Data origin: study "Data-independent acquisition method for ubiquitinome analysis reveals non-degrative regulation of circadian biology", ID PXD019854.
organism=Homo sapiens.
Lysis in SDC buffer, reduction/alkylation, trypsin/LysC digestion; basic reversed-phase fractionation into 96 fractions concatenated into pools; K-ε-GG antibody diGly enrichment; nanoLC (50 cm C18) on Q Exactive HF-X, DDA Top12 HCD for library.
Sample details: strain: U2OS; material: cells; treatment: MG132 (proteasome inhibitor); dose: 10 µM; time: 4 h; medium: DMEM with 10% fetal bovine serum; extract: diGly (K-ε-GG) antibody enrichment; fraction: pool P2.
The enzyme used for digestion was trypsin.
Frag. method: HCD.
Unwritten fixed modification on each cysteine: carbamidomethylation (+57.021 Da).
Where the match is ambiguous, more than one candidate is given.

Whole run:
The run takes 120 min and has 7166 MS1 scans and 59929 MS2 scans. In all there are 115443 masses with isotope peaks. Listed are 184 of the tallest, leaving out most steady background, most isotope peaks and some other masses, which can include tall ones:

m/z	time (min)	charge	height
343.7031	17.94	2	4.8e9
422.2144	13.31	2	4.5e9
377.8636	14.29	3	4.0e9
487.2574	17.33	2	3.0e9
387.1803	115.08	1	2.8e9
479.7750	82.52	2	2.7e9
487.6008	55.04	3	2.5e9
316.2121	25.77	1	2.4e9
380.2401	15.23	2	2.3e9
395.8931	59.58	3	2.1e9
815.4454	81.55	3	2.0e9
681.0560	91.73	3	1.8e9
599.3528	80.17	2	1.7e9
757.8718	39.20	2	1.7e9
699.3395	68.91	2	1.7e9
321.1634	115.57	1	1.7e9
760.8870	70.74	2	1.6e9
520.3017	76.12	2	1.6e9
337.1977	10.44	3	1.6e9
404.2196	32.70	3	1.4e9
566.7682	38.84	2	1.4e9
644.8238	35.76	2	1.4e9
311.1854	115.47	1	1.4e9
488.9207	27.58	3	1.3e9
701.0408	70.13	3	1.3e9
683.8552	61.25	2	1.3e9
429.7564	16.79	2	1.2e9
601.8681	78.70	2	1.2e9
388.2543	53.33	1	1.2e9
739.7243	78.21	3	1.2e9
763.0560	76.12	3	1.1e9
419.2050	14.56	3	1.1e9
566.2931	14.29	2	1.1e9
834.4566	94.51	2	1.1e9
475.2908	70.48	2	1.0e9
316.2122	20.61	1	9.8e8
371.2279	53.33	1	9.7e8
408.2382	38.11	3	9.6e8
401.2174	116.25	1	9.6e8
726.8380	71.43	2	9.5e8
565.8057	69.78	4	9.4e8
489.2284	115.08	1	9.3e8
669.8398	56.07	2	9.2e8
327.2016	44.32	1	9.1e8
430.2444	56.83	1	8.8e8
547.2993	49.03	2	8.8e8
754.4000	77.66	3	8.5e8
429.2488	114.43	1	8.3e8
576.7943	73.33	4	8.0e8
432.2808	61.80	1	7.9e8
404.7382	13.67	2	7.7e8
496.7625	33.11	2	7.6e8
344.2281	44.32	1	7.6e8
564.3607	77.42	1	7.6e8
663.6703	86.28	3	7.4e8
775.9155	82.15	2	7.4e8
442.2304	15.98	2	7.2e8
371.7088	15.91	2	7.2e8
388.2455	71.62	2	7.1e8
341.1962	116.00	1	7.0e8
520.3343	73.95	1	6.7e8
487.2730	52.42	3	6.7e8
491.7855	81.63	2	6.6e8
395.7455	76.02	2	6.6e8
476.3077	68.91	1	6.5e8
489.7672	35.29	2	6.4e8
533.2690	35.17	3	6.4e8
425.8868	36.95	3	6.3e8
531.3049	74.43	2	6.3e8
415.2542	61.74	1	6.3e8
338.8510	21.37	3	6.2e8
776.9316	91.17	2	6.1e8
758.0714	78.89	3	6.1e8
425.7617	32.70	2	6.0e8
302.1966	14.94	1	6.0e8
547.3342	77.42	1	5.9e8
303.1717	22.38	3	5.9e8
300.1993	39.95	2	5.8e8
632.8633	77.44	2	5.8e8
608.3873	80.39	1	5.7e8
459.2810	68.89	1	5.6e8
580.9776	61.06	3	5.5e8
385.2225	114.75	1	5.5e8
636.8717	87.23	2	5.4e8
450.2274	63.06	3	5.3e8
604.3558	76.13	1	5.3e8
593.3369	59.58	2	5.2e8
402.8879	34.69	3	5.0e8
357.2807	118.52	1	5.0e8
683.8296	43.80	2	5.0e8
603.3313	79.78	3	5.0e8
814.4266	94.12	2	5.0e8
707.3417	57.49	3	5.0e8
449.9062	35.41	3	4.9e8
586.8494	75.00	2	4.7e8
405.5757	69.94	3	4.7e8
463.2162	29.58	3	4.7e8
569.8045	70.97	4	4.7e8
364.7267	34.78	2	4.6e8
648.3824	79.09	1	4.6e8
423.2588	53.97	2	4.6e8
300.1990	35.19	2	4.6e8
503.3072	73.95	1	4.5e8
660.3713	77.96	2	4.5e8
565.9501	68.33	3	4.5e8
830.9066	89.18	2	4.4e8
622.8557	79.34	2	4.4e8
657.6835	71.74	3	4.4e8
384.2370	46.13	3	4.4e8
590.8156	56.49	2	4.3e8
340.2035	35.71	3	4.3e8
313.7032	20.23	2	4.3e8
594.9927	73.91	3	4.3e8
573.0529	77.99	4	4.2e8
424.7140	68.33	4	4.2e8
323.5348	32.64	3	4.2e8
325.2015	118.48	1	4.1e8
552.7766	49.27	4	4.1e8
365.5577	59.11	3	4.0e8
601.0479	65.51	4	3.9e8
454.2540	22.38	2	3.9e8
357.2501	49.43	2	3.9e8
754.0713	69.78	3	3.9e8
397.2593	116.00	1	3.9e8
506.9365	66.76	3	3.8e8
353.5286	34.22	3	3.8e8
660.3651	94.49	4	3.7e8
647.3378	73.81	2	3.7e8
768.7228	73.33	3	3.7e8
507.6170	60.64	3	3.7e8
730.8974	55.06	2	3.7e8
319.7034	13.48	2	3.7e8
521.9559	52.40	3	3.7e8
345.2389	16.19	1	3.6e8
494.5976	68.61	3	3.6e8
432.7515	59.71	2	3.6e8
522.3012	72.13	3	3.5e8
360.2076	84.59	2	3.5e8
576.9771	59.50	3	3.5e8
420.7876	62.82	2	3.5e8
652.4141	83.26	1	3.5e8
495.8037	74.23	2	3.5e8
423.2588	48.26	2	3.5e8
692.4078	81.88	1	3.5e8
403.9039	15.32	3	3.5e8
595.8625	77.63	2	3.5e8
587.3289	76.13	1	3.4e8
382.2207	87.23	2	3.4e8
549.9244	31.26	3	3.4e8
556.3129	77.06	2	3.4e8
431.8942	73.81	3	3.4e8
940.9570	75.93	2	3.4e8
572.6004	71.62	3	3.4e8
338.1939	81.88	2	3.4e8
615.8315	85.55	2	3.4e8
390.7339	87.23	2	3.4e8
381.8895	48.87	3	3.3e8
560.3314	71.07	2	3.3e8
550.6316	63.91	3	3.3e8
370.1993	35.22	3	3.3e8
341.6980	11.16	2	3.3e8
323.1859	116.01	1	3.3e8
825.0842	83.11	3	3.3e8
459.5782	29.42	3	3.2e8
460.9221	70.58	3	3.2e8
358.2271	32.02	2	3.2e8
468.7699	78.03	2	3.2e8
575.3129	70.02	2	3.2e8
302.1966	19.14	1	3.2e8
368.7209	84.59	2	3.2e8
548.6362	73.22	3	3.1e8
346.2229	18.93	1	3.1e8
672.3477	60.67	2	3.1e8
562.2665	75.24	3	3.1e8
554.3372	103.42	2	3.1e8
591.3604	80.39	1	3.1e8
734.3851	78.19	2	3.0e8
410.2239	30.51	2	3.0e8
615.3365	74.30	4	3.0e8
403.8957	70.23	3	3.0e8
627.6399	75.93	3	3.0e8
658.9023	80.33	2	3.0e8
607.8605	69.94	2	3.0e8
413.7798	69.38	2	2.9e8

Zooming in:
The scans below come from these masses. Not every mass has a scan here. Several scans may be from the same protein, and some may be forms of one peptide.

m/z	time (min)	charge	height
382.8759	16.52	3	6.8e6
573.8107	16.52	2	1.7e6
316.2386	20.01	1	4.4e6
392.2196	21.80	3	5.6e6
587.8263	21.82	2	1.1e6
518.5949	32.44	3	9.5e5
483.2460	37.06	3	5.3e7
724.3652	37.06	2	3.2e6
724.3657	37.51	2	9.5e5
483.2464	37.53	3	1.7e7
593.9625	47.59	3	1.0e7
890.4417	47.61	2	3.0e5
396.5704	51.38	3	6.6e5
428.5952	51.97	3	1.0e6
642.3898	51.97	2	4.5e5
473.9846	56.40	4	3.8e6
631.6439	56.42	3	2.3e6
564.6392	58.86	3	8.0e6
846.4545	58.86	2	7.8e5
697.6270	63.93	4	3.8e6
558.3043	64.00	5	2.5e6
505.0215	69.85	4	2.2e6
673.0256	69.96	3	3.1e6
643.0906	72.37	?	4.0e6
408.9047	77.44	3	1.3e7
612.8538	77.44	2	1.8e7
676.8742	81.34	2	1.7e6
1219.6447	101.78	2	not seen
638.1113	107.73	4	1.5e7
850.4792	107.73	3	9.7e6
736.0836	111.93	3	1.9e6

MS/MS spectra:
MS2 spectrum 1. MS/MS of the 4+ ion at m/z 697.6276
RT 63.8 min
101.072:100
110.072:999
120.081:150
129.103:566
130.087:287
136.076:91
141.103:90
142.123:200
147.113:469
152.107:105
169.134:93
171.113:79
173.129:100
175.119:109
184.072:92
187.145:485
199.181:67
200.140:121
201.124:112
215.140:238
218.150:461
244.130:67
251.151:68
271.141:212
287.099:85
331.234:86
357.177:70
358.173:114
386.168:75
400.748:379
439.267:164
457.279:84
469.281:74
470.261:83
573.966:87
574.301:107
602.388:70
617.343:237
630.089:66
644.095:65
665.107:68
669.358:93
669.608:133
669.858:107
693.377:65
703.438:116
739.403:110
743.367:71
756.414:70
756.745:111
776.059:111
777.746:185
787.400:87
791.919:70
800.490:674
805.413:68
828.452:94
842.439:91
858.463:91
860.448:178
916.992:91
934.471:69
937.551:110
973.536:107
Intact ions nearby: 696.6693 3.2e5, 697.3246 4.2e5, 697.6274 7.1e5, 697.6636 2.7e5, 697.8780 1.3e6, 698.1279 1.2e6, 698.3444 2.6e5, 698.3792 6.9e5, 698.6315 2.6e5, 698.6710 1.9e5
Rank 1: LTK(+114.04)DGNVLLHEM(+15.99)QIQHPTASLIAK
Match confidence: 99%
Protein: T-complex protein 1 subunit zeta (CCT6A, P40227)
Ion assignments: 147.11 y1; 218.15 y2; 331.23 y3; 602.39 y6; 703.44 y7; 800.49 y8; 400.75 y8^2+; 937.55 y9; 469.28 y9^2+; 791.92 y14^2+; 860.45 y15^2+; 573.97 y15^3+; 916.99 y16^2+; 973.54 y17^2+; 739.40 y20^3+; 777.75 y21^3+; 858.46 y22^3+; 644.10 y22^4+; 669.36 y23^4+; 215.14 b2; 457.28 b3; 743.37 b6; 842.44 b7; 805.41 b13^2+; 129.10 y1-H2O; 130.09 y1-NH3; 200.14 y2-H2O; 201.12 y2-NH3; 828.45 y15-CH4SO^2+; 439.27 b3-H2O; 187.15 a2; 693.38 parent-NH3^4+; 251.15 internal LH; 271.14 internal GNV; 287.10 internal DGN; 357.18 internal PTAS; 358.17 internal K(+114.04)D; 386.17 internal DGNV; 470.26 internal PTASL; 101.07 immonium Q; 110.07 immonium H; 574.30 y15^3+ 13C; 669.61 y23^4+ 13C; 669.86 y23^4+ 13C2

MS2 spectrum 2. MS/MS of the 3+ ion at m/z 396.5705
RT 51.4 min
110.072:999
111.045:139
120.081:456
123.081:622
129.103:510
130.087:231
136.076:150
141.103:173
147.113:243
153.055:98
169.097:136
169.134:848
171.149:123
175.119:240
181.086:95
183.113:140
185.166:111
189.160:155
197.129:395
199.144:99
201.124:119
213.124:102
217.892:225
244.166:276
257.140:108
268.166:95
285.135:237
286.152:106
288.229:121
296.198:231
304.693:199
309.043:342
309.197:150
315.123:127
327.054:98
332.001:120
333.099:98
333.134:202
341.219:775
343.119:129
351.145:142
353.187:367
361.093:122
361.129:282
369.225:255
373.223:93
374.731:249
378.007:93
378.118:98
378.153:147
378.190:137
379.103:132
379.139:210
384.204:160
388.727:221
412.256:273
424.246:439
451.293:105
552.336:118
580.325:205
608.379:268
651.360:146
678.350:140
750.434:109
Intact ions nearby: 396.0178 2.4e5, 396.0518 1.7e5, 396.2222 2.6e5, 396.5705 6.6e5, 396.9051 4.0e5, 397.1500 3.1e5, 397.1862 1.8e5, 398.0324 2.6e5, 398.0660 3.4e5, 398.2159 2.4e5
Rank 1: PVVFHPVAPPK
Match confidence: 99%
Protein: Intermembrane lipid transfer protein VPS13C (VPS13C, Q709C8)
Ion assignments: 147.11 y1; 244.17 y2; 341.22 y3; 412.26 y4; 608.38 y6; 304.69 y6^2+; 373.22 y7^2+; 197.13 b2; 296.20 b3; 580.33 b5; 388.73 b7^2+; 424.25 b8^2+; 129.10 y1-H2O; 130.09 y1-NH3; 169.13 a2; 141.10 internal AP-CO; 169.10 internal AP; 171.15 internal VV-CO; 199.14 internal VV; 257.14 internal FH-CO; 268.17 internal PVA; 285.14 internal FH; 384.20 internal VFH; 110.07 immonium H; 120.08 immonium F

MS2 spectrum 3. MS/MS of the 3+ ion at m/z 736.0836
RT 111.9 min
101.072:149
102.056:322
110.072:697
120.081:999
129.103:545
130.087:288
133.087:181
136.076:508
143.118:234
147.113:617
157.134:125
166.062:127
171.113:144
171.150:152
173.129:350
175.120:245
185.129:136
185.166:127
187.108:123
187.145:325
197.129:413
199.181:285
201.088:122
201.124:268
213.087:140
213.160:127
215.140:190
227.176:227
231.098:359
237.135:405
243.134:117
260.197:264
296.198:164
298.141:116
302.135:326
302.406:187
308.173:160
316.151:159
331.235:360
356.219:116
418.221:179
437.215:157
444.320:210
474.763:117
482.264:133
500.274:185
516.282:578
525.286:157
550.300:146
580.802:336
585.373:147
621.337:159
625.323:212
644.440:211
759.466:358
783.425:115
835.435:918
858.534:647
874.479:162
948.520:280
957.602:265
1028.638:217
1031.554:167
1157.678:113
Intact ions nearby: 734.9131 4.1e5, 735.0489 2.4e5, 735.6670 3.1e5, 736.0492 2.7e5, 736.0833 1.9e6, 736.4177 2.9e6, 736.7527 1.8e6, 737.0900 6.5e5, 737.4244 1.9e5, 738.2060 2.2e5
Rank 1: VHAELADVLTEAVVDSILAIK
Match confidence: 99%
Protein: T-complex protein 1 subunit zeta (CCT6A, P40227)
Ion assignments: 147.11 y1; 260.20 y2; 331.24 y3; 444.32 y4; 644.44 y6; 759.47 y7; 858.53 y8; 957.60 y9; 1028.64 y10; 1157.68 y11; 237.14 b2; 308.17 b3; 437.22 b4; 550.30 b5; 621.34 b6; 835.44 b8; 418.22 b8^2+; 948.52 b9; 474.76 b9^2+; 525.29 b10^2+; 625.32 b12^2+; 129.10 y1-H2O; 130.09 y1-NH3; 1031.55 b10-H2O; 516.28 b10-H2O^2+; 580.80 b11-H2O^2+; 143.12 internal AV-CO; 157.13 internal LA-CO; 171.11 internal AV; 173.13 internal SI-CO; 185.13 internal LA; 185.17 internal VL-CO; 187.15 internal LT-CO; 197.13 internal LT-H2O; 199.18 internal IL-CO; 201.09 internal AE; 201.12 internal SI; 213.09 internal TE-H2O; 213.16 internal VL; 215.14 internal LT; 227.18 internal IL; 231.10 internal TE; 243.13 internal EL; 298.14 internal DSI-H2O; 302.14 internal TEA; 316.15 internal DSI; 102.06 immonium E; 110.07 immonium H

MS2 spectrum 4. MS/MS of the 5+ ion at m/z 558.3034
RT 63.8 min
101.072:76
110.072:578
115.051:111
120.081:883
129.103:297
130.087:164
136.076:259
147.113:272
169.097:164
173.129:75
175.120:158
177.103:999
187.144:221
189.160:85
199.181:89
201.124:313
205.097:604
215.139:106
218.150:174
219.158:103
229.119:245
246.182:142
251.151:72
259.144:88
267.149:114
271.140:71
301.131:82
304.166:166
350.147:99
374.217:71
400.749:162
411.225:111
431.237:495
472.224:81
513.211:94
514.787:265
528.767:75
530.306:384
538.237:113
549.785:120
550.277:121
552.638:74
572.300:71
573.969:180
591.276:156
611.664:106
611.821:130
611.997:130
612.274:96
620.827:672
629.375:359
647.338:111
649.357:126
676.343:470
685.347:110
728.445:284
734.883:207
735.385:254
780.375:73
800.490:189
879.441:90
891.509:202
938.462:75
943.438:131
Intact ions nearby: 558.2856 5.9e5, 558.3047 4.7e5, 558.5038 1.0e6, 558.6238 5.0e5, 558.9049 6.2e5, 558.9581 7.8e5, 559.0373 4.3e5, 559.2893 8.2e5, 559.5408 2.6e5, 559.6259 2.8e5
Same neutral mass as scan 1, in a different charge state and at about the same time. Recurring here: that scan's b2, y1, y2, y8, y8^2+ and y15^3+.
Rank 1: LTK(+114.04)DGNVLLHEM(+15.99)QIQHPTASLIAK
Match confidence: 90%
Protein: T-complex protein 1 subunit zeta (CCT6A, P40227)
Ion assignments: 147.11 y1; 218.15 y2; 800.49 y8; 400.75 y8^2+; 573.97 y15^3+; 611.66 y16^3+; 649.36 y17^3+; 215.14 b2; 572.30 b4; 129.10 y1-H2O; 130.09 y1-NH3; 201.12 y2-NH3; 187.14 a2; 271.14 internal GNV; 101.07 immonium Q; 110.07 immonium H; 612.00 y16^3+ 13C
Probable co-eluting peptide: GFVEPDHYVVVGAQR, 3+, precursor 558.29. Ions: 175.12 y1; 205.10 b2; 304.17 b3; 374.22 y3; 431.24 y4; 530.31 y5; 629.38 y6; 728.45 y7; 891.51 y8

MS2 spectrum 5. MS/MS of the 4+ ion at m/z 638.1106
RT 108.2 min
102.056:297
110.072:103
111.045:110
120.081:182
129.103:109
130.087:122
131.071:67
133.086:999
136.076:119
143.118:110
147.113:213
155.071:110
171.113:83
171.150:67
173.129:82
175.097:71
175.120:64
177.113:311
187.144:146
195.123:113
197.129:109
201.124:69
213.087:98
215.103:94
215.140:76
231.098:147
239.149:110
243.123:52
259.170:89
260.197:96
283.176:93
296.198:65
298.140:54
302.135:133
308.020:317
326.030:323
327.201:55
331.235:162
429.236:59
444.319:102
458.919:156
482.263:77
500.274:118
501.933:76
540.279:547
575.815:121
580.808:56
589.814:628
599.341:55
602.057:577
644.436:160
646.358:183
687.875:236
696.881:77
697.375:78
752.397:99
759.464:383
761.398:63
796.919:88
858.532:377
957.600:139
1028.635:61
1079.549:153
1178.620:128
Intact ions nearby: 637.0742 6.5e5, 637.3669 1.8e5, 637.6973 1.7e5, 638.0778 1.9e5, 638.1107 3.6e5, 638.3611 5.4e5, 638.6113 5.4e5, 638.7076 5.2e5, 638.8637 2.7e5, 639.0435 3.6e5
Against scan 3, the neutral mass is about 343.18 Da heavier. The peaks in common include scan 3's y2, y3, y4, y6, y7, y8, y9 and y10. Moved by the same mass, divided by the ion's charge: scan 3's b8 to 1178.62 (b10 here), b8^2+ to 589.81 (b10^2+ here), b9^2+ to 646.36 (b11^2+ here), b10^2+ to 696.88 (b12^2+ here), b12^2+ to 796.92 (b14^2+ here).
Rank 1: TK(+114.04)VHAELADVLTEAVVDSILAIK
Match confidence: 99%
Protein: T-complex protein 1 subunit zeta (CCT6A, P40227)
Ion assignments: 147.11 y1; 260.20 y2; 331.24 y3; 444.32 y4; 644.44 y6; 759.46 y7; 858.53 y8; 957.60 y9; 1028.64 y10; 1079.55 b9; 540.28 b9^2+; 1178.62 b10; 589.81 b10^2+; 646.36 b11^2+; 696.88 b12^2+; 761.40 b13^2+; 796.92 b14^2+; 129.10 y1-H2O; 130.09 y1-NH3; 580.81 b10-H2O^2+; 687.88 b12-H2O^2+; 752.40 b13-H2O^2+; 143.12 internal AV-CO; 171.11 internal AV; 173.13 internal SI-CO; 187.14 internal LT-CO; 197.13 internal LT-H2O; 201.12 internal SI; 213.09 internal TE-H2O; 215.10 internal DV; 215.14 internal LT; 231.10 internal TE; 302.14 internal TEA; 429.24 internal DVLT; 102.06 immonium E; 110.07 immonium H

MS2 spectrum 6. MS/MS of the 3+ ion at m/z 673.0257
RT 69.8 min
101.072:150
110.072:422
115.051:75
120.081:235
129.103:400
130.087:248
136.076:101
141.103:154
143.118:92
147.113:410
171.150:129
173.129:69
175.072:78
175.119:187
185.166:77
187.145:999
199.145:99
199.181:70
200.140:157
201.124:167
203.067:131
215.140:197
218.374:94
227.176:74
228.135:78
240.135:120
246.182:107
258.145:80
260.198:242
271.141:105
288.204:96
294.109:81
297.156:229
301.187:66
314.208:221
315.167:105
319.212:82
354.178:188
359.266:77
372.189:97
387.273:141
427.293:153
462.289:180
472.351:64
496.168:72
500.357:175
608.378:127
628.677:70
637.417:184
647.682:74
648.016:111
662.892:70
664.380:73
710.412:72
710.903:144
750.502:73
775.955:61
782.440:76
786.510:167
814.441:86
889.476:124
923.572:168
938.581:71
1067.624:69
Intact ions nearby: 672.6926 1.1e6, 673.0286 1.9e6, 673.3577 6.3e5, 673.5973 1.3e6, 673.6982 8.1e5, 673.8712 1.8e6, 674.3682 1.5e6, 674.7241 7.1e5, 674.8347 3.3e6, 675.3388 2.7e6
Rank 1: EK(+114.04)QEM(+15.99)FAVHSVNLLLK as its M+1 isotope
Match confidence: 85%
Protein: Intermembrane lipid transfer protein VPS13C (VPS13C, Q709C8)
Ion assignments: 147.11 y1; 260.20 y2; 187.15 y3^2+; 786.51 y7; 923.57 y8; 462.29 y8^2+; 372.19 b2; 129.10 y1-H2O; 130.09 y1-NH3; 354.18 b2-H2O; 101.07 immonium Q; 110.07 immonium H; 120.08 immonium F

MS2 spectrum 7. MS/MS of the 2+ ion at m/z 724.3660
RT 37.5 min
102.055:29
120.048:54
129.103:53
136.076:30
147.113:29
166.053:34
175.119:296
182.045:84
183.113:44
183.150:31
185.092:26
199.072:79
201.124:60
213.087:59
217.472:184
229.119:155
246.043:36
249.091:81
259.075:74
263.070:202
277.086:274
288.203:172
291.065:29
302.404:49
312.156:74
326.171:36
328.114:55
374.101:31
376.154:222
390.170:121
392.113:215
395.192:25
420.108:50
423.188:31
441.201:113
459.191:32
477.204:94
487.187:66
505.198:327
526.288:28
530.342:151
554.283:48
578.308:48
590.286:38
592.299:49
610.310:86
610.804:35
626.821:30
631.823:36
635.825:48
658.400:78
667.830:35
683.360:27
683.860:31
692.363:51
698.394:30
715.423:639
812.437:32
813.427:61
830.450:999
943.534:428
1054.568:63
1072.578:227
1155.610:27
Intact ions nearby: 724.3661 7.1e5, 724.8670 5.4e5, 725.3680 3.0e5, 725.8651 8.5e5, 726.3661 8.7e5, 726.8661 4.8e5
Rank 1: LDM(+15.99)EIDGQK(+114.04)LR
Match confidence: 99%
Protein: Isoform B of SWI/SNF-related matrix-associated actin-dependent regulator of chromatin subfamily B member 1 (SMARCB1, Q12824-2) (or a close relative)
Ion assignments: 175.12 y1; 288.20 y2; 530.34 y3; 658.40 y4; 715.42 y5; 830.45 y6; 943.53 y7; 1072.58 y8; 610.31 y9^2+; 667.83 y10^2+; 229.12 b2; 376.15 b3; 505.20 b4; 698.39 y5-NH3; 812.44 y6-H2O; 813.43 y6-NH3; 1054.57 y8-H2O; 1155.61 y9-CH4SO; 578.31 y9-CH4SO^2+; 635.83 y10-CH4SO^2+; 312.16 b3-CH4SO; 441.20 b4-CH4SO; 487.19 b4-H2O; 554.28 b5-CH4SO; 201.12 a2; 477.20 a4; 692.36 parent-CH4SO^2+; 249.09 internal M(+15.99)E-CO; 259.08 internal M(+15.99)E-H2O; 263.07 internal DM(+15.99); 277.09 internal M(+15.99)E; 374.10 internal DM(+15.99)E-H2O; 390.17 internal M(+15.99)EI; 392.11 internal DM(+15.99)E; 102.06 immonium E

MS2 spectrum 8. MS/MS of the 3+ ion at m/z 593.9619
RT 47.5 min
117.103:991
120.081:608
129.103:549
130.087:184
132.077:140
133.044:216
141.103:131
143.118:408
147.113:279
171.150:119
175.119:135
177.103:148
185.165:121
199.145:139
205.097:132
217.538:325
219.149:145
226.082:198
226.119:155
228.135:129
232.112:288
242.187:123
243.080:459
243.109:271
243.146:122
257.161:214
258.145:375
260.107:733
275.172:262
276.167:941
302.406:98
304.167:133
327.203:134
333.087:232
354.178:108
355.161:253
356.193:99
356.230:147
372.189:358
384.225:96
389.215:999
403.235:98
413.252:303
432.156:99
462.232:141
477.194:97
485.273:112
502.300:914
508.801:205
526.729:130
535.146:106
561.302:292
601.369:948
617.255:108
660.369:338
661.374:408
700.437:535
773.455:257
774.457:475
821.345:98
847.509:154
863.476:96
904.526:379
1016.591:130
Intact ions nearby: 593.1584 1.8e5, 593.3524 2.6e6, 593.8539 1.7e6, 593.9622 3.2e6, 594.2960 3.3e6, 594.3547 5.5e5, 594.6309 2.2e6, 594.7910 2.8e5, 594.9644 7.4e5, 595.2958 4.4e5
Rank 1: VCGDSDK(+114.04)GFVVINQK
Match confidence: 99%
Protein: T-complex protein 1 subunit zeta (CCT6A, P40227)
Ion assignments: 147.11 y1; 275.17 y2; 389.22 y3; 502.30 y4; 601.37 y5; 700.44 y6; 847.51 y7; 904.53 y8; 260.11 b2; 432.16 b4; 129.10 y1-H2O; 130.09 y1-NH3; 257.16 y2-H2O; 258.15 y2-NH3; 372.19 y3-NH3; 485.27 y4-NH3; 232.11 a2; 304.17 internal GFV; 327.20 internal VIN; 333.09 internal CGD; 356.19 internal INQ; 403.24 internal GFVV; 120.08 immonium F; 133.04 immonium C(cam)

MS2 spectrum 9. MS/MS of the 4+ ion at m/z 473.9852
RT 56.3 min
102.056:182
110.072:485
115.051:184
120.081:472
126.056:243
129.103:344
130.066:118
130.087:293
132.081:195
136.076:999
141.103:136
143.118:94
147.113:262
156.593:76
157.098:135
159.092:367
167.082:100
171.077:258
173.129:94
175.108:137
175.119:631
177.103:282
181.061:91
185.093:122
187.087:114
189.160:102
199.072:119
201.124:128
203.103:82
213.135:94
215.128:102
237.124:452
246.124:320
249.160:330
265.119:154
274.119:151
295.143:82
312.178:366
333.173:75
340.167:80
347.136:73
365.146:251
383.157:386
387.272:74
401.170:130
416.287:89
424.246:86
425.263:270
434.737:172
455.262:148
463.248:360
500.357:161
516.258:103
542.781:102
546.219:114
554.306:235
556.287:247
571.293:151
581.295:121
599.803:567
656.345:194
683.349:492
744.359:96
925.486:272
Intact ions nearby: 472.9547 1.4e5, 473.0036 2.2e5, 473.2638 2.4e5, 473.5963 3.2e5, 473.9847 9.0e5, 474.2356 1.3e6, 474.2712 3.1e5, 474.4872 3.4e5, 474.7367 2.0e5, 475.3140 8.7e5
Rank 1: ESTTYISWK(+114.04)EELHR
Match confidence: 99%
Protein: Intermembrane lipid transfer protein VPS13C (VPS13C, Q709C8)
Ion assignments: 175.12 y1; 312.18 y2; 156.59 y2^2+; 425.26 y3; 213.14 y3^2+; 554.31 y4; 683.35 y5; 925.49 y6; 463.25 y6^2+; 556.29 y7^2+; 599.80 y8^2+; 656.35 y9^2+; 333.17 y5-H2O^2+; 199.07 b2-H2O; 401.17 b4-H2O; 102.06 a1; 173.13 internal IS-CO; 175.11 internal TT-CO; 185.09 internal TT-H2O; 201.12 internal IS; 203.10 internal TT; 237.12 internal TY-CO; 246.12 internal SW-CO; 265.12 internal TY; 274.12 internal SW; 516.26 internal SWK(+114.04); 110.07 immonium H; 136.08 immonium Y; 159.09 immonium W

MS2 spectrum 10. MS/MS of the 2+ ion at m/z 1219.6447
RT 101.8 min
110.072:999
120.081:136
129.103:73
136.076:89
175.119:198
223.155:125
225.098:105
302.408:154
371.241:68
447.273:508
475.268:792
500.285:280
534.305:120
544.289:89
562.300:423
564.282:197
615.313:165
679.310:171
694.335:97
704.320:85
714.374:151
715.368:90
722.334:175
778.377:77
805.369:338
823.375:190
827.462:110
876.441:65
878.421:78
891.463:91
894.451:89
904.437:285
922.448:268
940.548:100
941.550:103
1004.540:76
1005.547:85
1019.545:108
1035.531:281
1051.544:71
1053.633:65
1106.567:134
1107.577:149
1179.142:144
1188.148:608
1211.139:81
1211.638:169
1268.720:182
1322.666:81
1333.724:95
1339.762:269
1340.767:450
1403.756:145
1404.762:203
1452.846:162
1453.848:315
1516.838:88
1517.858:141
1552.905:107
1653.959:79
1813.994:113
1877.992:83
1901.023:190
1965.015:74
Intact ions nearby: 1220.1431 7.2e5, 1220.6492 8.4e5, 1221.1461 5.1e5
Rank 1: (-17.03)-QLLHSCTVIATNILLVDEIM(+15.99)R
Match confidence: 99%
Protein: T-complex protein 1 subunit zeta (CCT6A, P40227) (or a close relative)
Ion assignments: 175.12 y1; 564.28 y4; 679.31 y5; 778.38 y6; 891.46 y7; 1004.54 y8; 1403.76 y12; 1516.84 y13; 1107.58 y19^2+; 475.27 b4; 562.30 b5; 722.33 b6; 823.38 b7; 922.45 b8; 1035.53 b9; 1106.57 b10; 371.24 y3-CH4SO; 500.29 y4-CH4SO; 615.31 y5-CH4SO; 714.37 y6-CH4SO; 827.46 y7-CH4SO; 940.55 y8-CH4SO; 1053.63 y9-CH4SO; 1268.72 y11-CH4SO; 1339.76 y12-CH4SO; 1452.85 y13-CH4SO; 544.29 b5-H2O; 704.32 b6-H2O; 805.37 b7-H2O; 904.44 b8-H2O; 447.27 a4; 534.31 a5; 694.34 a6; 894.45 a8; 1211.14 parent-NH3^2+; 225.10 internal HS; 110.07 immonium H; 941.55 y8-CH4SO 13C; 1005.55 y8 13C; 1211.64 parent-NH3^2+ 13C; 1404.76 y12 13C

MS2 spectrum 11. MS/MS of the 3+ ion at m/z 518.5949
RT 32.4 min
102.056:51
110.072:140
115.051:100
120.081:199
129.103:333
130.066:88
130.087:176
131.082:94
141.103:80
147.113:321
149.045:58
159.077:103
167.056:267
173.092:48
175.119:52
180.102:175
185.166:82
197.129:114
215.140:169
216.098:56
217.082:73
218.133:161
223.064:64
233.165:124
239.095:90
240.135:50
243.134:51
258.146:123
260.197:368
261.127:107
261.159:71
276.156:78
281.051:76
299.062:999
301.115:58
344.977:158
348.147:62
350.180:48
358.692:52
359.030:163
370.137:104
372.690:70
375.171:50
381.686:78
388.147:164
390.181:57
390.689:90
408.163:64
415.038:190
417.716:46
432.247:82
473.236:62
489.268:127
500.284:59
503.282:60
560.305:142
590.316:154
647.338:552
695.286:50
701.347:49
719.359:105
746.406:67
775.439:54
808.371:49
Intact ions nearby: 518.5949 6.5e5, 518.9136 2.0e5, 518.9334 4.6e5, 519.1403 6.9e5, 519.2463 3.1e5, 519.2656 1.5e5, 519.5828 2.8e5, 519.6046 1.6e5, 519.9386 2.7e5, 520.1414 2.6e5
Rank 1: GTM(+15.99)K(+114.04)M(+15.99)LVSGAGDIK
Match confidence: 99%
Protein: T-complex protein 1 subunit zeta (CCT6A, P40227) (or a close relative)
Ion assignments: 147.11 y1; 260.20 y2; 432.25 y4; 503.28 y5; 560.31 y6; 647.34 y7; 746.41 y8; 159.08 b2; 695.29 b5; 348.15 b5^2+; 808.37 b6; 129.10 y1-H2O; 130.09 y1-NH3; 131.08 a2; 216.10 internal SGA; 301.12 internal GAGD

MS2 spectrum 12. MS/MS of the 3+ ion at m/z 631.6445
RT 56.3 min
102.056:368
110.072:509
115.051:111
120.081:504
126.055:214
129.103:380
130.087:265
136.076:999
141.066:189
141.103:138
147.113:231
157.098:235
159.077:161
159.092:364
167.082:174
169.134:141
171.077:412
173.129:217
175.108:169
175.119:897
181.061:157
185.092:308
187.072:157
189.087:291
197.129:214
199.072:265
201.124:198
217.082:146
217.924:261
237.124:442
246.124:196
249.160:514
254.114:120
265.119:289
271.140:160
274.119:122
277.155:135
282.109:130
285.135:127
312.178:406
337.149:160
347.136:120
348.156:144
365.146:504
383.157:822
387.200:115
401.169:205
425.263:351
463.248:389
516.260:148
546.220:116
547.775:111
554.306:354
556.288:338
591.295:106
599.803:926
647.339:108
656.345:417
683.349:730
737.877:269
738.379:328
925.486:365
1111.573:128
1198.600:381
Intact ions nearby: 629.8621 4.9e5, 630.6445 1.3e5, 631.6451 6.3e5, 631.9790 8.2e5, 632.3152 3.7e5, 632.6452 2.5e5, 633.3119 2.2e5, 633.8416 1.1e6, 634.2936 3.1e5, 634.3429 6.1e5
The same neutral mass as scan 9, at another charge and at about the same time. The peaks in common include scan 9's y3, y4, y5, y6, y6^2+, y7^2+, y8^2+ and y9^2+.
Rank 1: ESTTYISWK(+114.04)EELHR
Match confidence: 99%
Protein: Intermembrane lipid transfer protein VPS13C (VPS13C, Q709C8)
Ion assignments: 175.12 y1; 312.18 y2; 425.26 y3; 554.31 y4; 683.35 y5; 925.49 y6; 463.25 y6^2+; 1111.57 y7; 556.29 y7^2+; 1198.60 y8; 599.80 y8^2+; 656.35 y9^2+; 737.88 y10^2+; 217.08 b2; 547.78 y7-NH3^2+; 591.30 y8-NH3^2+; 647.34 y9-H2O^2+; 199.07 b2-H2O; 401.17 b4-H2O; 102.06 a1; 189.09 a2; 173.13 internal IS-CO; 201.12 internal IS; 237.12 internal TY-CO; 246.12 internal SW-CO; 249.16 internal YI-CO; 265.12 internal TY; 274.12 internal SW; 277.16 internal YI; 516.26 internal SWK(+114.04); 110.07 immonium H; 136.08 immonium Y; 159.09 immonium W; 738.38 y10^2+ 13C

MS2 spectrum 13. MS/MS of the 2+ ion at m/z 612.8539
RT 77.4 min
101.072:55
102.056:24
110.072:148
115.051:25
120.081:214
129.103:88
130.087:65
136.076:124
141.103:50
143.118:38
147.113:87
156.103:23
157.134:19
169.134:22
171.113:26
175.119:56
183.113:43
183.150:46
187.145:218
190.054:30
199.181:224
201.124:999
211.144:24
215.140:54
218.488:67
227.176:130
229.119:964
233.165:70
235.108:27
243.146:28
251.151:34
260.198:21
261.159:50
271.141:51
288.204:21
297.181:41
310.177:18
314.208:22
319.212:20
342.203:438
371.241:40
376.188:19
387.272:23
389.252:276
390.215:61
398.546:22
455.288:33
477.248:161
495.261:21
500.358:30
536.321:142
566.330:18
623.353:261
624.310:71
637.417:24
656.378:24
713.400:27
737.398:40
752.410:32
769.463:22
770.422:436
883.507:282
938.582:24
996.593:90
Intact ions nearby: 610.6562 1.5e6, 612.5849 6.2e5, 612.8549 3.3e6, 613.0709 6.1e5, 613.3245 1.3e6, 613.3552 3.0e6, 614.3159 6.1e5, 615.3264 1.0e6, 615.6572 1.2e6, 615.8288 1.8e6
Rank 1: DIILFSFK(+114.04)K
Match confidence: 99%
Protein: Intermembrane lipid transfer protein VPS13C (VPS13C, Q709C8)
Ion assignments: 147.11 y1; 389.25 y2; 536.32 y3; 623.35 y4; 770.42 y5; 883.51 y6; 996.59 y7; 229.12 b2; 342.20 b3; 455.29 b4; 129.10 y1-H2O; 130.09 y1-NH3; 371.24 y2-H2O; 752.41 y5-H2O; 201.12 a2; 314.21 a3; 199.18 internal II-CO; 227.18 internal II; 233.17 internal LF-CO; 235.11 internal FS; 261.16 internal LF; 390.22 internal FK(+114.04); 477.25 internal SFK(+114.04); 495.26 internal LFSF; 120.08 immonium F

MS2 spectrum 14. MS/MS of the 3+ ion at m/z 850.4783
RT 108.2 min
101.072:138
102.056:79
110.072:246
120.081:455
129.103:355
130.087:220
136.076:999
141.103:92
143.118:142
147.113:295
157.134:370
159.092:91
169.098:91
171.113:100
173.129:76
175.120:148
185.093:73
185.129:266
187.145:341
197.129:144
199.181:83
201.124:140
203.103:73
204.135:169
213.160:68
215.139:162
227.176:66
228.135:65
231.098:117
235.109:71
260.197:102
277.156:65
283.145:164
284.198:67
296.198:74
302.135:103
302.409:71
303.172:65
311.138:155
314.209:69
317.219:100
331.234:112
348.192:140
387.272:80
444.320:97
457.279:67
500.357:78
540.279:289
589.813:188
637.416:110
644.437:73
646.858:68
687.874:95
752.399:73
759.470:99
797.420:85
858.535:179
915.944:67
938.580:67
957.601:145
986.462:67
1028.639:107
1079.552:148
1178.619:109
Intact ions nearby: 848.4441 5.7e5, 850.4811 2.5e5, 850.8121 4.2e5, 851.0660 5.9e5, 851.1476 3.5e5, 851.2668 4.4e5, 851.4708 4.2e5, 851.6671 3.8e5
Same neutral mass as scan 5, at another charge and at about the same time. Recurring here: that scan's y2, y3, y4, y6, y7, y8, y9 and y10.
Rank 1: TK(+114.04)VHAELADVLTEAVVDSILAIK
Match confidence: 99%
Protein: T-complex protein 1 subunit zeta (CCT6A, P40227)
Ion assignments: 147.11 y1; 260.20 y2; 331.23 y3; 444.32 y4; 644.44 y6; 759.47 y7; 858.54 y8; 957.60 y9; 1028.64 y10; 1079.55 b9; 540.28 b9^2+; 1178.62 b10; 589.81 b10^2+; 129.10 y1-H2O; 130.09 y1-NH3; 314.21 y3-NH3; 687.87 b12-H2O^2+; 752.40 b13-H2O^2+; 302.14 internal TEA; 102.06 immonium E; 110.07 immonium H

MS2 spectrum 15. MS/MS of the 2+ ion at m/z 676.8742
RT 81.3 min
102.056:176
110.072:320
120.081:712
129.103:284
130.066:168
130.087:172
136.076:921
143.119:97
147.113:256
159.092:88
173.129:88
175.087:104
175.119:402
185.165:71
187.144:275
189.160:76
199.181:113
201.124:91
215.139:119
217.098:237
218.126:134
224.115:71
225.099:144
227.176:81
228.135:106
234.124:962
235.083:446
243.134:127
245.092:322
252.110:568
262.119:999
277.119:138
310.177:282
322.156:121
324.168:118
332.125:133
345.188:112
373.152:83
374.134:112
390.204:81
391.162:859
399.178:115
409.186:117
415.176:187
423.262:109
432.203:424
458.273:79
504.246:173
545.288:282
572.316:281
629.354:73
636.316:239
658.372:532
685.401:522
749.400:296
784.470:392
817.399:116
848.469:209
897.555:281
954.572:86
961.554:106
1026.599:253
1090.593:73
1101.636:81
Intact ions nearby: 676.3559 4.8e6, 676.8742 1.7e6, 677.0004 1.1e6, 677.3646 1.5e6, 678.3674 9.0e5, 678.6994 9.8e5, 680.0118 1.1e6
Rank 1: NHFSIAFIIYK
Match confidence: 99%
Protein: Intermembrane lipid transfer protein VPS13C (VPS13C, Q709C8)
Ion assignments: 147.11 y1; 310.18 y2; 423.26 y3; 954.57 y8; 1101.64 y9; 252.11 b2; 399.18 b3; 817.40 b7; 129.10 y1-H2O; 130.09 y1-NH3; 235.08 b2-NH3; 224.12 a2; 110.07 immonium H; 120.08 immonium F; 136.08 immonium Y
Probable co-eluting peptide: NFELVINLSM(+15.99)R, 2+, precursor 676.35. Ions: 175.12 y1; 262.12 b2; 322.16 y2; 391.16 b3; 409.19 y3; 504.25 b4; 636.32 y5; 749.40 y6; 848.47 y7; 961.55 y8; 1090.59 y9

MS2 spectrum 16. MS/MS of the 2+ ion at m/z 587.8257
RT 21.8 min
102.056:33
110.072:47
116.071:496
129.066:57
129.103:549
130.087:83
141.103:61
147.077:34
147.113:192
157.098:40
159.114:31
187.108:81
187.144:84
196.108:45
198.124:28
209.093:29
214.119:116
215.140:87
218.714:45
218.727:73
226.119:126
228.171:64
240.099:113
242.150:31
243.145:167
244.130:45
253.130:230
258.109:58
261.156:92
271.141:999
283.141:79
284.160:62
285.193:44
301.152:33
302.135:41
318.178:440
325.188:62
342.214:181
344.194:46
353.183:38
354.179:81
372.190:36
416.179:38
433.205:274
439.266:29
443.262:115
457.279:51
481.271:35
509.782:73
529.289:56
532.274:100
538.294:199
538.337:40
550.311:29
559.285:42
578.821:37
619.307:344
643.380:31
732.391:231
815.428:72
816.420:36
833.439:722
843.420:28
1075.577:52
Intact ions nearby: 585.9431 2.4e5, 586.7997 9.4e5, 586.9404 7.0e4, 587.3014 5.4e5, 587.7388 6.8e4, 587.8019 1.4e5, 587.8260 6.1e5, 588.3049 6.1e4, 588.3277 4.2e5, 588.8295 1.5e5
Rank 1: VK(+114.04)TISVDGNK
Match confidence: 99%
Protein: Ras-related protein Rab-18 (RAB18, Q9NP72)
Ion assignments: 147.11 y1; 261.16 y2; 318.18 y3; 433.21 y4; 532.27 y5; 619.31 y6; 732.39 y7; 833.44 y8; 1075.58 y9; 538.29 y9^2+; 342.21 b2; 443.26 b3; 643.38 b5; 129.10 y1-H2O; 130.09 y1-NH3; 243.15 y2-H2O; 244.13 y2-NH3; 301.15 y3-NH3; 416.18 y4-NH3; 815.43 y8-H2O; 816.42 y8-NH3; 529.29 y9-H2O^2+; 325.19 b2-NH3; 538.34 b4-H2O; 578.82 parent-H2O^2+; 159.11 internal SV-CO; 187.11 internal SV; 187.14 internal TI-CO; 215.14 internal TI; 302.14 internal SVD; 344.19 internal K(+114.04)T; 439.27 internal K(+114.04)TI-H2O; 457.28 internal K(+114.04)TI

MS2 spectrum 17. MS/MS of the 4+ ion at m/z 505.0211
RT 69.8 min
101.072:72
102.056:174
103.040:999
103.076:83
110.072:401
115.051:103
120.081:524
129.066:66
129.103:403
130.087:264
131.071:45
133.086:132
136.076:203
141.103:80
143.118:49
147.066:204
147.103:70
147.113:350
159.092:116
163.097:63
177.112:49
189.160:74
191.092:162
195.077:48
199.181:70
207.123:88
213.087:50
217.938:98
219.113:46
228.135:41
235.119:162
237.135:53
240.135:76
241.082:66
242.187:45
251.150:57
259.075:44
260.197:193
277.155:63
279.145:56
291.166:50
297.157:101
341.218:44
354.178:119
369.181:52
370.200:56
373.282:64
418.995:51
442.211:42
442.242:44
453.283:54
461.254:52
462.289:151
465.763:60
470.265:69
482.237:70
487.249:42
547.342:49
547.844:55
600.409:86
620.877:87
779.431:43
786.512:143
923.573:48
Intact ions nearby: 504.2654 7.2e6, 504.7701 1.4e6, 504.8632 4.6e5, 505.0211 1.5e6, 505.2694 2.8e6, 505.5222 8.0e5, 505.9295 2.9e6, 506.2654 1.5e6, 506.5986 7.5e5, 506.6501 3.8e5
Rank 1: EK(+114.04)QEM(+15.99)FAVHSVNLLLK as its M+1 isotope
Match confidence: 99%
Protein: Intermembrane lipid transfer protein VPS13C (VPS13C, Q709C8)
Ion assignments: 147.11 y1; 260.20 y2; 373.28 y3; 600.41 y5; 786.51 y7; 923.57 y8; 462.29 y8^2+; 547.34 y10^2+; 620.88 y11^2+; 129.10 y1-H2O; 130.09 y1-NH3; 242.19 y2-H2O; 453.28 y8-H2O^2+; 354.18 b2-H2O; 482.24 b3-H2O; 102.06 a1; 341.22 internal NLL; 101.07 immonium Q; 110.07 immonium H; 120.08 immonium F; 547.84 y10^2+ 13C

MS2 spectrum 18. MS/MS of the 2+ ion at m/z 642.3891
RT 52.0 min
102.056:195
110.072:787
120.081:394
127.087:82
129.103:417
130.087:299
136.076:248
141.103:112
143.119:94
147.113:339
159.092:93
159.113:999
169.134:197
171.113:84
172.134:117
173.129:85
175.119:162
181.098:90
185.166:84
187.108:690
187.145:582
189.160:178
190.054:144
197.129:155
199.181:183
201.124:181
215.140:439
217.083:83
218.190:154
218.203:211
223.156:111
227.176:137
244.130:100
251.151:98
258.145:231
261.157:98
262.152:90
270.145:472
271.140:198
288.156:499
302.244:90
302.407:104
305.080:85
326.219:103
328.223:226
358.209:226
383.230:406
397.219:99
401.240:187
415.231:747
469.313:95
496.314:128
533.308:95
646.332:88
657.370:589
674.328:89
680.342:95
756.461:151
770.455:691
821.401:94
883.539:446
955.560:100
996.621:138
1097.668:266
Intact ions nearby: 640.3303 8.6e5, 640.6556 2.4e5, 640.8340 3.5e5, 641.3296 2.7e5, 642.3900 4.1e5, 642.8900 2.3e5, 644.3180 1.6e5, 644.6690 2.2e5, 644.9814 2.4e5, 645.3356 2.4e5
Rank 1: SVTLLIK(+114.04)GPNK
Match confidence: 99%
Protein: T-complex protein 1 subunit zeta (CCT6A, P40227)
Ion assignments: 147.11 y1; 261.16 y2; 358.21 y3; 415.23 y4; 657.37 y5; 770.46 y6; 883.54 y7; 996.62 y8; 1097.67 y9; 187.11 b2; 288.16 b3; 401.24 b4; 129.10 y1-H2O; 130.09 y1-NH3; 244.13 y2-NH3; 397.22 y4-H2O; 270.15 b3-H2O; 383.23 b4-H2O; 496.31 b5-H2O; 159.11 a2; 173.13 internal VT-CO; 187.15 internal TL-CO; 197.13 internal TL-H2O; 199.18 internal LL-CO; 201.12 internal VT; 215.14 internal TL; 227.18 internal LL; 328.22 internal TLL; 469.31 internal LIK(+114.04)

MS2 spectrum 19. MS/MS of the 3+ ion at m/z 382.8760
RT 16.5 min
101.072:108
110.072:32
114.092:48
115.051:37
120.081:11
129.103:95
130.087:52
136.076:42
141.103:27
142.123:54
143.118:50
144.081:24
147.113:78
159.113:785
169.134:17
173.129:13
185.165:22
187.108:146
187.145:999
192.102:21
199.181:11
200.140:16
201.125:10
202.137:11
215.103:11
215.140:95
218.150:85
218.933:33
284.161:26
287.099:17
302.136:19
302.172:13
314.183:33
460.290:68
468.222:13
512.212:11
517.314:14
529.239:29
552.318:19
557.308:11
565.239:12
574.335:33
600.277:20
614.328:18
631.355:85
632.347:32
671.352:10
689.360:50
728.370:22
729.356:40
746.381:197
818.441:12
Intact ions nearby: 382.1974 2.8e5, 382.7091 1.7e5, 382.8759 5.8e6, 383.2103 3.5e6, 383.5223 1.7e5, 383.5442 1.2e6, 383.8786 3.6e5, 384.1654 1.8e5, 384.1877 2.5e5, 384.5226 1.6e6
Rank 1: TISVDGNK(+114.04)AK
Match confidence: 99%
Protein: Ras-related protein Rab-18 (RAB18, Q9NP72)
Ion assignments: 147.11 y1; 218.15 y2; 460.29 y3; 574.34 y4; 631.36 y5; 746.38 y6; 215.14 b2; 302.17 b3; 129.10 y1-H2O; 130.09 y1-NH3; 200.14 y2-H2O; 201.13 y2-NH3; 557.31 y4-NH3; 614.33 y5-NH3; 728.37 y6-H2O; 729.36 y6-NH3; 284.16 b3-H2O; 187.15 a2; 159.11 internal SV-CO; 187.11 internal SV; 215.10 internal VD; 287.10 internal DGN; 302.14 internal SVD; 314.18 internal K(+114.04)A; 529.24 internal DGNK(+114.04)

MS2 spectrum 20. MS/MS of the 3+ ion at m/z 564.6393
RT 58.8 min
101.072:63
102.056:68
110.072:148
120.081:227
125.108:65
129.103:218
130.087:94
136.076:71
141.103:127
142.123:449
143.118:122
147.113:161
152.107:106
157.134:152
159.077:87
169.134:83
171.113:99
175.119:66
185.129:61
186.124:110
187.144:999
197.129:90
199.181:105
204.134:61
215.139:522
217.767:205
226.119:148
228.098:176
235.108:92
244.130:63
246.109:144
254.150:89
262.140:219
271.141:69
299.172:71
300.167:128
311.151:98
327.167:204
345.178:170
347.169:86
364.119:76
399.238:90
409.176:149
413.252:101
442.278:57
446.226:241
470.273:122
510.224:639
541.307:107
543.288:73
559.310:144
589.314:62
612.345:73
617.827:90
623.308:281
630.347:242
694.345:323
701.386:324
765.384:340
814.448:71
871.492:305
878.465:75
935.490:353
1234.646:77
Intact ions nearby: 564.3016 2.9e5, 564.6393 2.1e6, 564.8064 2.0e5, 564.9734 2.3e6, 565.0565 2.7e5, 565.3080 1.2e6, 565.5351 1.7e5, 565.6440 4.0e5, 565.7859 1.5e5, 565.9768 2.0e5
Rank 1: ITGSVGK(+114.04)GLAAITM(+15.99)DK
Match confidence: 99%
Protein: Intermembrane lipid transfer protein VPS13C (VPS13C, Q709C8)
Ion assignments: 147.11 y1; 262.14 y2; 409.18 y3; 510.22 y4; 623.31 y5; 694.35 y6; 765.38 y7; 878.47 y8; 935.49 y9; 589.31 y10^2+; 1234.65 y11; 617.83 y11^2+; 215.14 b2; 814.45 b8; 129.10 y1-H2O; 130.09 y1-NH3; 244.13 y2-H2O; 345.18 y3-CH4SO; 446.23 y4-CH4SO; 559.31 y5-CH4SO; 630.35 y6-CH4SO; 701.39 y7-CH4SO; 871.49 y9-CH4SO; 197.13 b2-H2O; 254.15 b3-H2O; 187.14 a2; 143.12 internal GL-CO; 157.13 internal LA-CO; 159.08 internal TG; 171.11 internal GL; 185.13 internal LA; 228.10 internal TGS-H2O; 246.11 internal TGS; 300.17 internal GK(+114.04); 364.12 internal TM(+15.99)D; 399.24 internal VGK(+114.04); 413.25 internal K(+114.04)GL; 470.27 internal GK(+114.04)GL

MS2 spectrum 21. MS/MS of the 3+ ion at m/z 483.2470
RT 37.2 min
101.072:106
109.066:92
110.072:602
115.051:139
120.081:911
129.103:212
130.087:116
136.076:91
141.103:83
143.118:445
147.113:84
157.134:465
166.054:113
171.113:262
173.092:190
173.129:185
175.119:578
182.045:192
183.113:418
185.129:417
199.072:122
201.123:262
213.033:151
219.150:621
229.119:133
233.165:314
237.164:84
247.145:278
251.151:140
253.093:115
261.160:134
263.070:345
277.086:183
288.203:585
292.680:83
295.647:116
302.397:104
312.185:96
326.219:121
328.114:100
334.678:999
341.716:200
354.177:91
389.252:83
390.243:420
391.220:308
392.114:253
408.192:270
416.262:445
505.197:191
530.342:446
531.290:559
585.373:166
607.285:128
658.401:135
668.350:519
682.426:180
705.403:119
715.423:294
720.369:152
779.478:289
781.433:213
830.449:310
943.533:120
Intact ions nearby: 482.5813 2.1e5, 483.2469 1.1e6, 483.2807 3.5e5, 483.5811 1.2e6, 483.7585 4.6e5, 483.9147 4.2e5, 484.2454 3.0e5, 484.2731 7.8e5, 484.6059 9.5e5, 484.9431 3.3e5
The same neutral mass as scan 7, at another charge and at about the same time. Recurring here: that scan's b4, y1, y2, y3, y4, y5, y6 and y7.
Rank 1: LDM(+15.99)EIDGQK(+114.04)LR
Match confidence: 99%
Protein: Isoform B of SWI/SNF-related matrix-associated actin-dependent regulator of chromatin subfamily B member 1 (SMARCB1, Q12824-2) (or a close relative)
Ion assignments: 175.12 y1; 288.20 y2; 530.34 y3; 658.40 y4; 715.42 y5; 830.45 y6; 943.53 y7; 229.12 b2; 505.20 b4; 201.12 a2; 101.07 immonium Q

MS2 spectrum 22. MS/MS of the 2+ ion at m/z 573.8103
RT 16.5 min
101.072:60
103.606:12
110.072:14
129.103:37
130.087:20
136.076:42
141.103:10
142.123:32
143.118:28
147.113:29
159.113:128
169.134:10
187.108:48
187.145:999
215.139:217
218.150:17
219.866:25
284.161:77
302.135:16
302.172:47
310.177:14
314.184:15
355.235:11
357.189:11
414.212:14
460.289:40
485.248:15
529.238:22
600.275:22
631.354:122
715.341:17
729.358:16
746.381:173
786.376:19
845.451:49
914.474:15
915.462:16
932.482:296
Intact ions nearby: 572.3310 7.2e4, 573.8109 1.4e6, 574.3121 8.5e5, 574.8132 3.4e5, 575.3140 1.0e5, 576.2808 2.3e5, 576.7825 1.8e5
The same neutral mass as scan 19, at another charge and at about the same time. Recurring here: that scan's b2, b3, y1, y2, y3, y5 and y6.
Rank 1: TISVDGNK(+114.04)AK
Match confidence: 99%
Protein: Ras-related protein Rab-18 (RAB18, Q9NP72)
Ion assignments: 147.11 y1; 218.15 y2; 460.29 y3; 631.35 y5; 746.38 y6; 845.45 y7; 932.48 y8; 215.14 b2; 302.17 b3; 129.10 y1-H2O; 130.09 y1-NH3; 729.36 y6-NH3; 914.47 y8-H2O; 915.46 y8-NH3; 284.16 b3-H2O; 187.15 a2; 159.11 internal SV-CO; 187.11 internal SV; 302.14 internal SVD; 314.18 internal K(+114.04)A; 357.19 internal NK(+114.04); 414.21 internal GNK(+114.04); 485.25 internal GNK(+114.04)A; 529.24 internal DGNK(+114.04)

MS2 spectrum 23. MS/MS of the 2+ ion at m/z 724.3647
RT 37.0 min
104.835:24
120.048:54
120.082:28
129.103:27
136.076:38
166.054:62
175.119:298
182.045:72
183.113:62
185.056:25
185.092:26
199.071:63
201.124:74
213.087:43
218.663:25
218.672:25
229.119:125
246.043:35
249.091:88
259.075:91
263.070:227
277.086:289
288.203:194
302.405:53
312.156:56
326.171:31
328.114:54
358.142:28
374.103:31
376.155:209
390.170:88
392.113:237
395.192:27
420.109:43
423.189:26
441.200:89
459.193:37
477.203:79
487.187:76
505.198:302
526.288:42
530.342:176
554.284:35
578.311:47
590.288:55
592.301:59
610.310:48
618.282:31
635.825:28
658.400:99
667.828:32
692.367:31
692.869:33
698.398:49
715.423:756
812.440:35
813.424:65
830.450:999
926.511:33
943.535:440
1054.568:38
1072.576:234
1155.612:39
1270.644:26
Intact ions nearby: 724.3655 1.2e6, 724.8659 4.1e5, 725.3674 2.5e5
Same precursor as scan 7. Recurring here: scan 7's y3, y4, y5, y6, y7, y8, y9^2+ and y10^2+.
Rank 1: LDM(+15.99)EIDGQK(+114.04)LR
Match confidence: 99%
Protein: Isoform B of SWI/SNF-related matrix-associated actin-dependent regulator of chromatin subfamily B member 1 (SMARCB1, Q12824-2) (or a close relative)
Ion assignments: 175.12 y1; 288.20 y2; 530.34 y3; 658.40 y4; 715.42 y5; 830.45 y6; 943.54 y7; 1072.58 y8; 610.31 y9^2+; 667.83 y10^2+; 229.12 b2; 376.16 b3; 505.20 b4; 618.28 b5; 698.40 y5-NH3; 812.44 y6-H2O; 813.42 y6-NH3; 926.51 y7-NH3; 1054.57 y8-H2O; 1155.61 y9-CH4SO; 578.31 y9-CH4SO^2+; 1270.64 y10-CH4SO; 635.83 y10-CH4SO^2+; 312.16 b3-CH4SO; 358.14 b3-H2O; 441.20 b4-CH4SO; 487.19 b4-H2O; 554.28 b5-CH4SO; 201.12 a2; 477.20 a4; 590.29 a5; 692.37 parent-CH4SO^2+; 249.09 internal M(+15.99)E-CO; 259.08 internal M(+15.99)E-H2O; 263.07 internal DM(+15.99); 277.09 internal M(+15.99)E; 374.10 internal DM(+15.99)E-H2O; 390.17 internal M(+15.99)EI; 392.11 internal DM(+15.99)E; 692.87 parent-CH4SO^2+ 13C

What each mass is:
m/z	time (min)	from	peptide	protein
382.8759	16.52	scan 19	TISVDGNK(+114.04)AK	RAB18
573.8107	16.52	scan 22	TISVDGNK(+114.04)AK	RAB18
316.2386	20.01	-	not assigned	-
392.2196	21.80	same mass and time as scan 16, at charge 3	VK(+114.04)TISVDGNK	RAB18
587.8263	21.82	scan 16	VK(+114.04)TISVDGNK	RAB18
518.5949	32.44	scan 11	GTM(+15.99)K(+114.04)M(+15.99)LVSGAGDIK	CCT6A (or a close relative)
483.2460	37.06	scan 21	LDM(+15.99)EIDGQK(+114.04)LR	SMARCB1 (or a close relative)
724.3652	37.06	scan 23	LDM(+15.99)EIDGQK(+114.04)LR	SMARCB1 (or a close relative)
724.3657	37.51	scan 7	LDM(+15.99)EIDGQK(+114.04)LR	SMARCB1 (or a close relative)
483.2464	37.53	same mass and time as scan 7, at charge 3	LDM(+15.99)EIDGQK(+114.04)LR	SMARCB1 (or a close relative)
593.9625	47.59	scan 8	VCGDSDK(+114.04)GFVVINQK	CCT6A
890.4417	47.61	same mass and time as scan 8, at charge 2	VCGDSDK(+114.04)GFVVINQK	CCT6A
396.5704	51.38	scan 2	PVVFHPVAPPK	VPS13C
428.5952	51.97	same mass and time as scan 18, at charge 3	SVTLLIK(+114.04)GPNK	CCT6A
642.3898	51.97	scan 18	SVTLLIK(+114.04)GPNK	CCT6A
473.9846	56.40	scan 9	ESTTYISWK(+114.04)EELHR	VPS13C
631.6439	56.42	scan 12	ESTTYISWK(+114.04)EELHR	VPS13C
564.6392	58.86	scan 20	ITGSVGK(+114.04)GLAAITM(+15.99)DK	VPS13C
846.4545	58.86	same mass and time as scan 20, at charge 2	ITGSVGK(+114.04)GLAAITM(+15.99)DK	VPS13C
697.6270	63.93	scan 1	LTK(+114.04)DGNVLLHEM(+15.99)QIQHPTASLIAK	CCT6A
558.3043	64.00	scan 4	LTK(+114.04)DGNVLLHEM(+15.99)QIQHPTASLIAK	CCT6A
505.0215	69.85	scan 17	EK(+114.04)QEM(+15.99)FAVHSVNLLLK as its M+1 isotope	VPS13C
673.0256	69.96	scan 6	EK(+114.04)QEM(+15.99)FAVHSVNLLLK as its M+1 isotope	VPS13C
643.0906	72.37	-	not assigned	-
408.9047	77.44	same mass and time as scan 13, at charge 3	DIILFSFK(+114.04)K	VPS13C
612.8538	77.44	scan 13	DIILFSFK(+114.04)K	VPS13C
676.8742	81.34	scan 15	NHFSIAFIIYK	VPS13C
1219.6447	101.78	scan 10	(-17.03)-QLLHSCTVIATNILLVDEIM(+15.99)R	CCT6A (or a close relative)
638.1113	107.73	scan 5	TK(+114.04)VHAELADVLTEAVVDSILAIK	CCT6A
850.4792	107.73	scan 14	TK(+114.04)VHAELADVLTEAVVDSILAIK	CCT6A
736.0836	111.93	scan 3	VHAELADVLTEAVVDSILAIK	CCT6A

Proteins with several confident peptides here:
- Scans 1, 3, 4, 5, 8, 10, 11, 14 and 18: 7 peptides of T-complex protein 1 subunit zeta (CCT6A, P40227). These scans cover residues 42-79, 158-180, 281-295, 371-381 and 503-523 of its 531 residues. 2 of the peptides could also come from a close relative.
- Scans 2, 6, 9, 12, 13, 15, 17 and 20: 6 peptides of Intermembrane lipid transfer protein VPS13C (VPS13C, Q709C8). These scans cover residues 2549-2559, 2604-2617, 2799-2807, 3219-3229, 3351-3366 and 3481-3496 of its 3753 residues.
- Scans 16, 19 and 22: 2 peptides of Ras-related protein Rab-18 (RAB18, Q9NP72). These scans cover residues 47-58 of its 206 residues.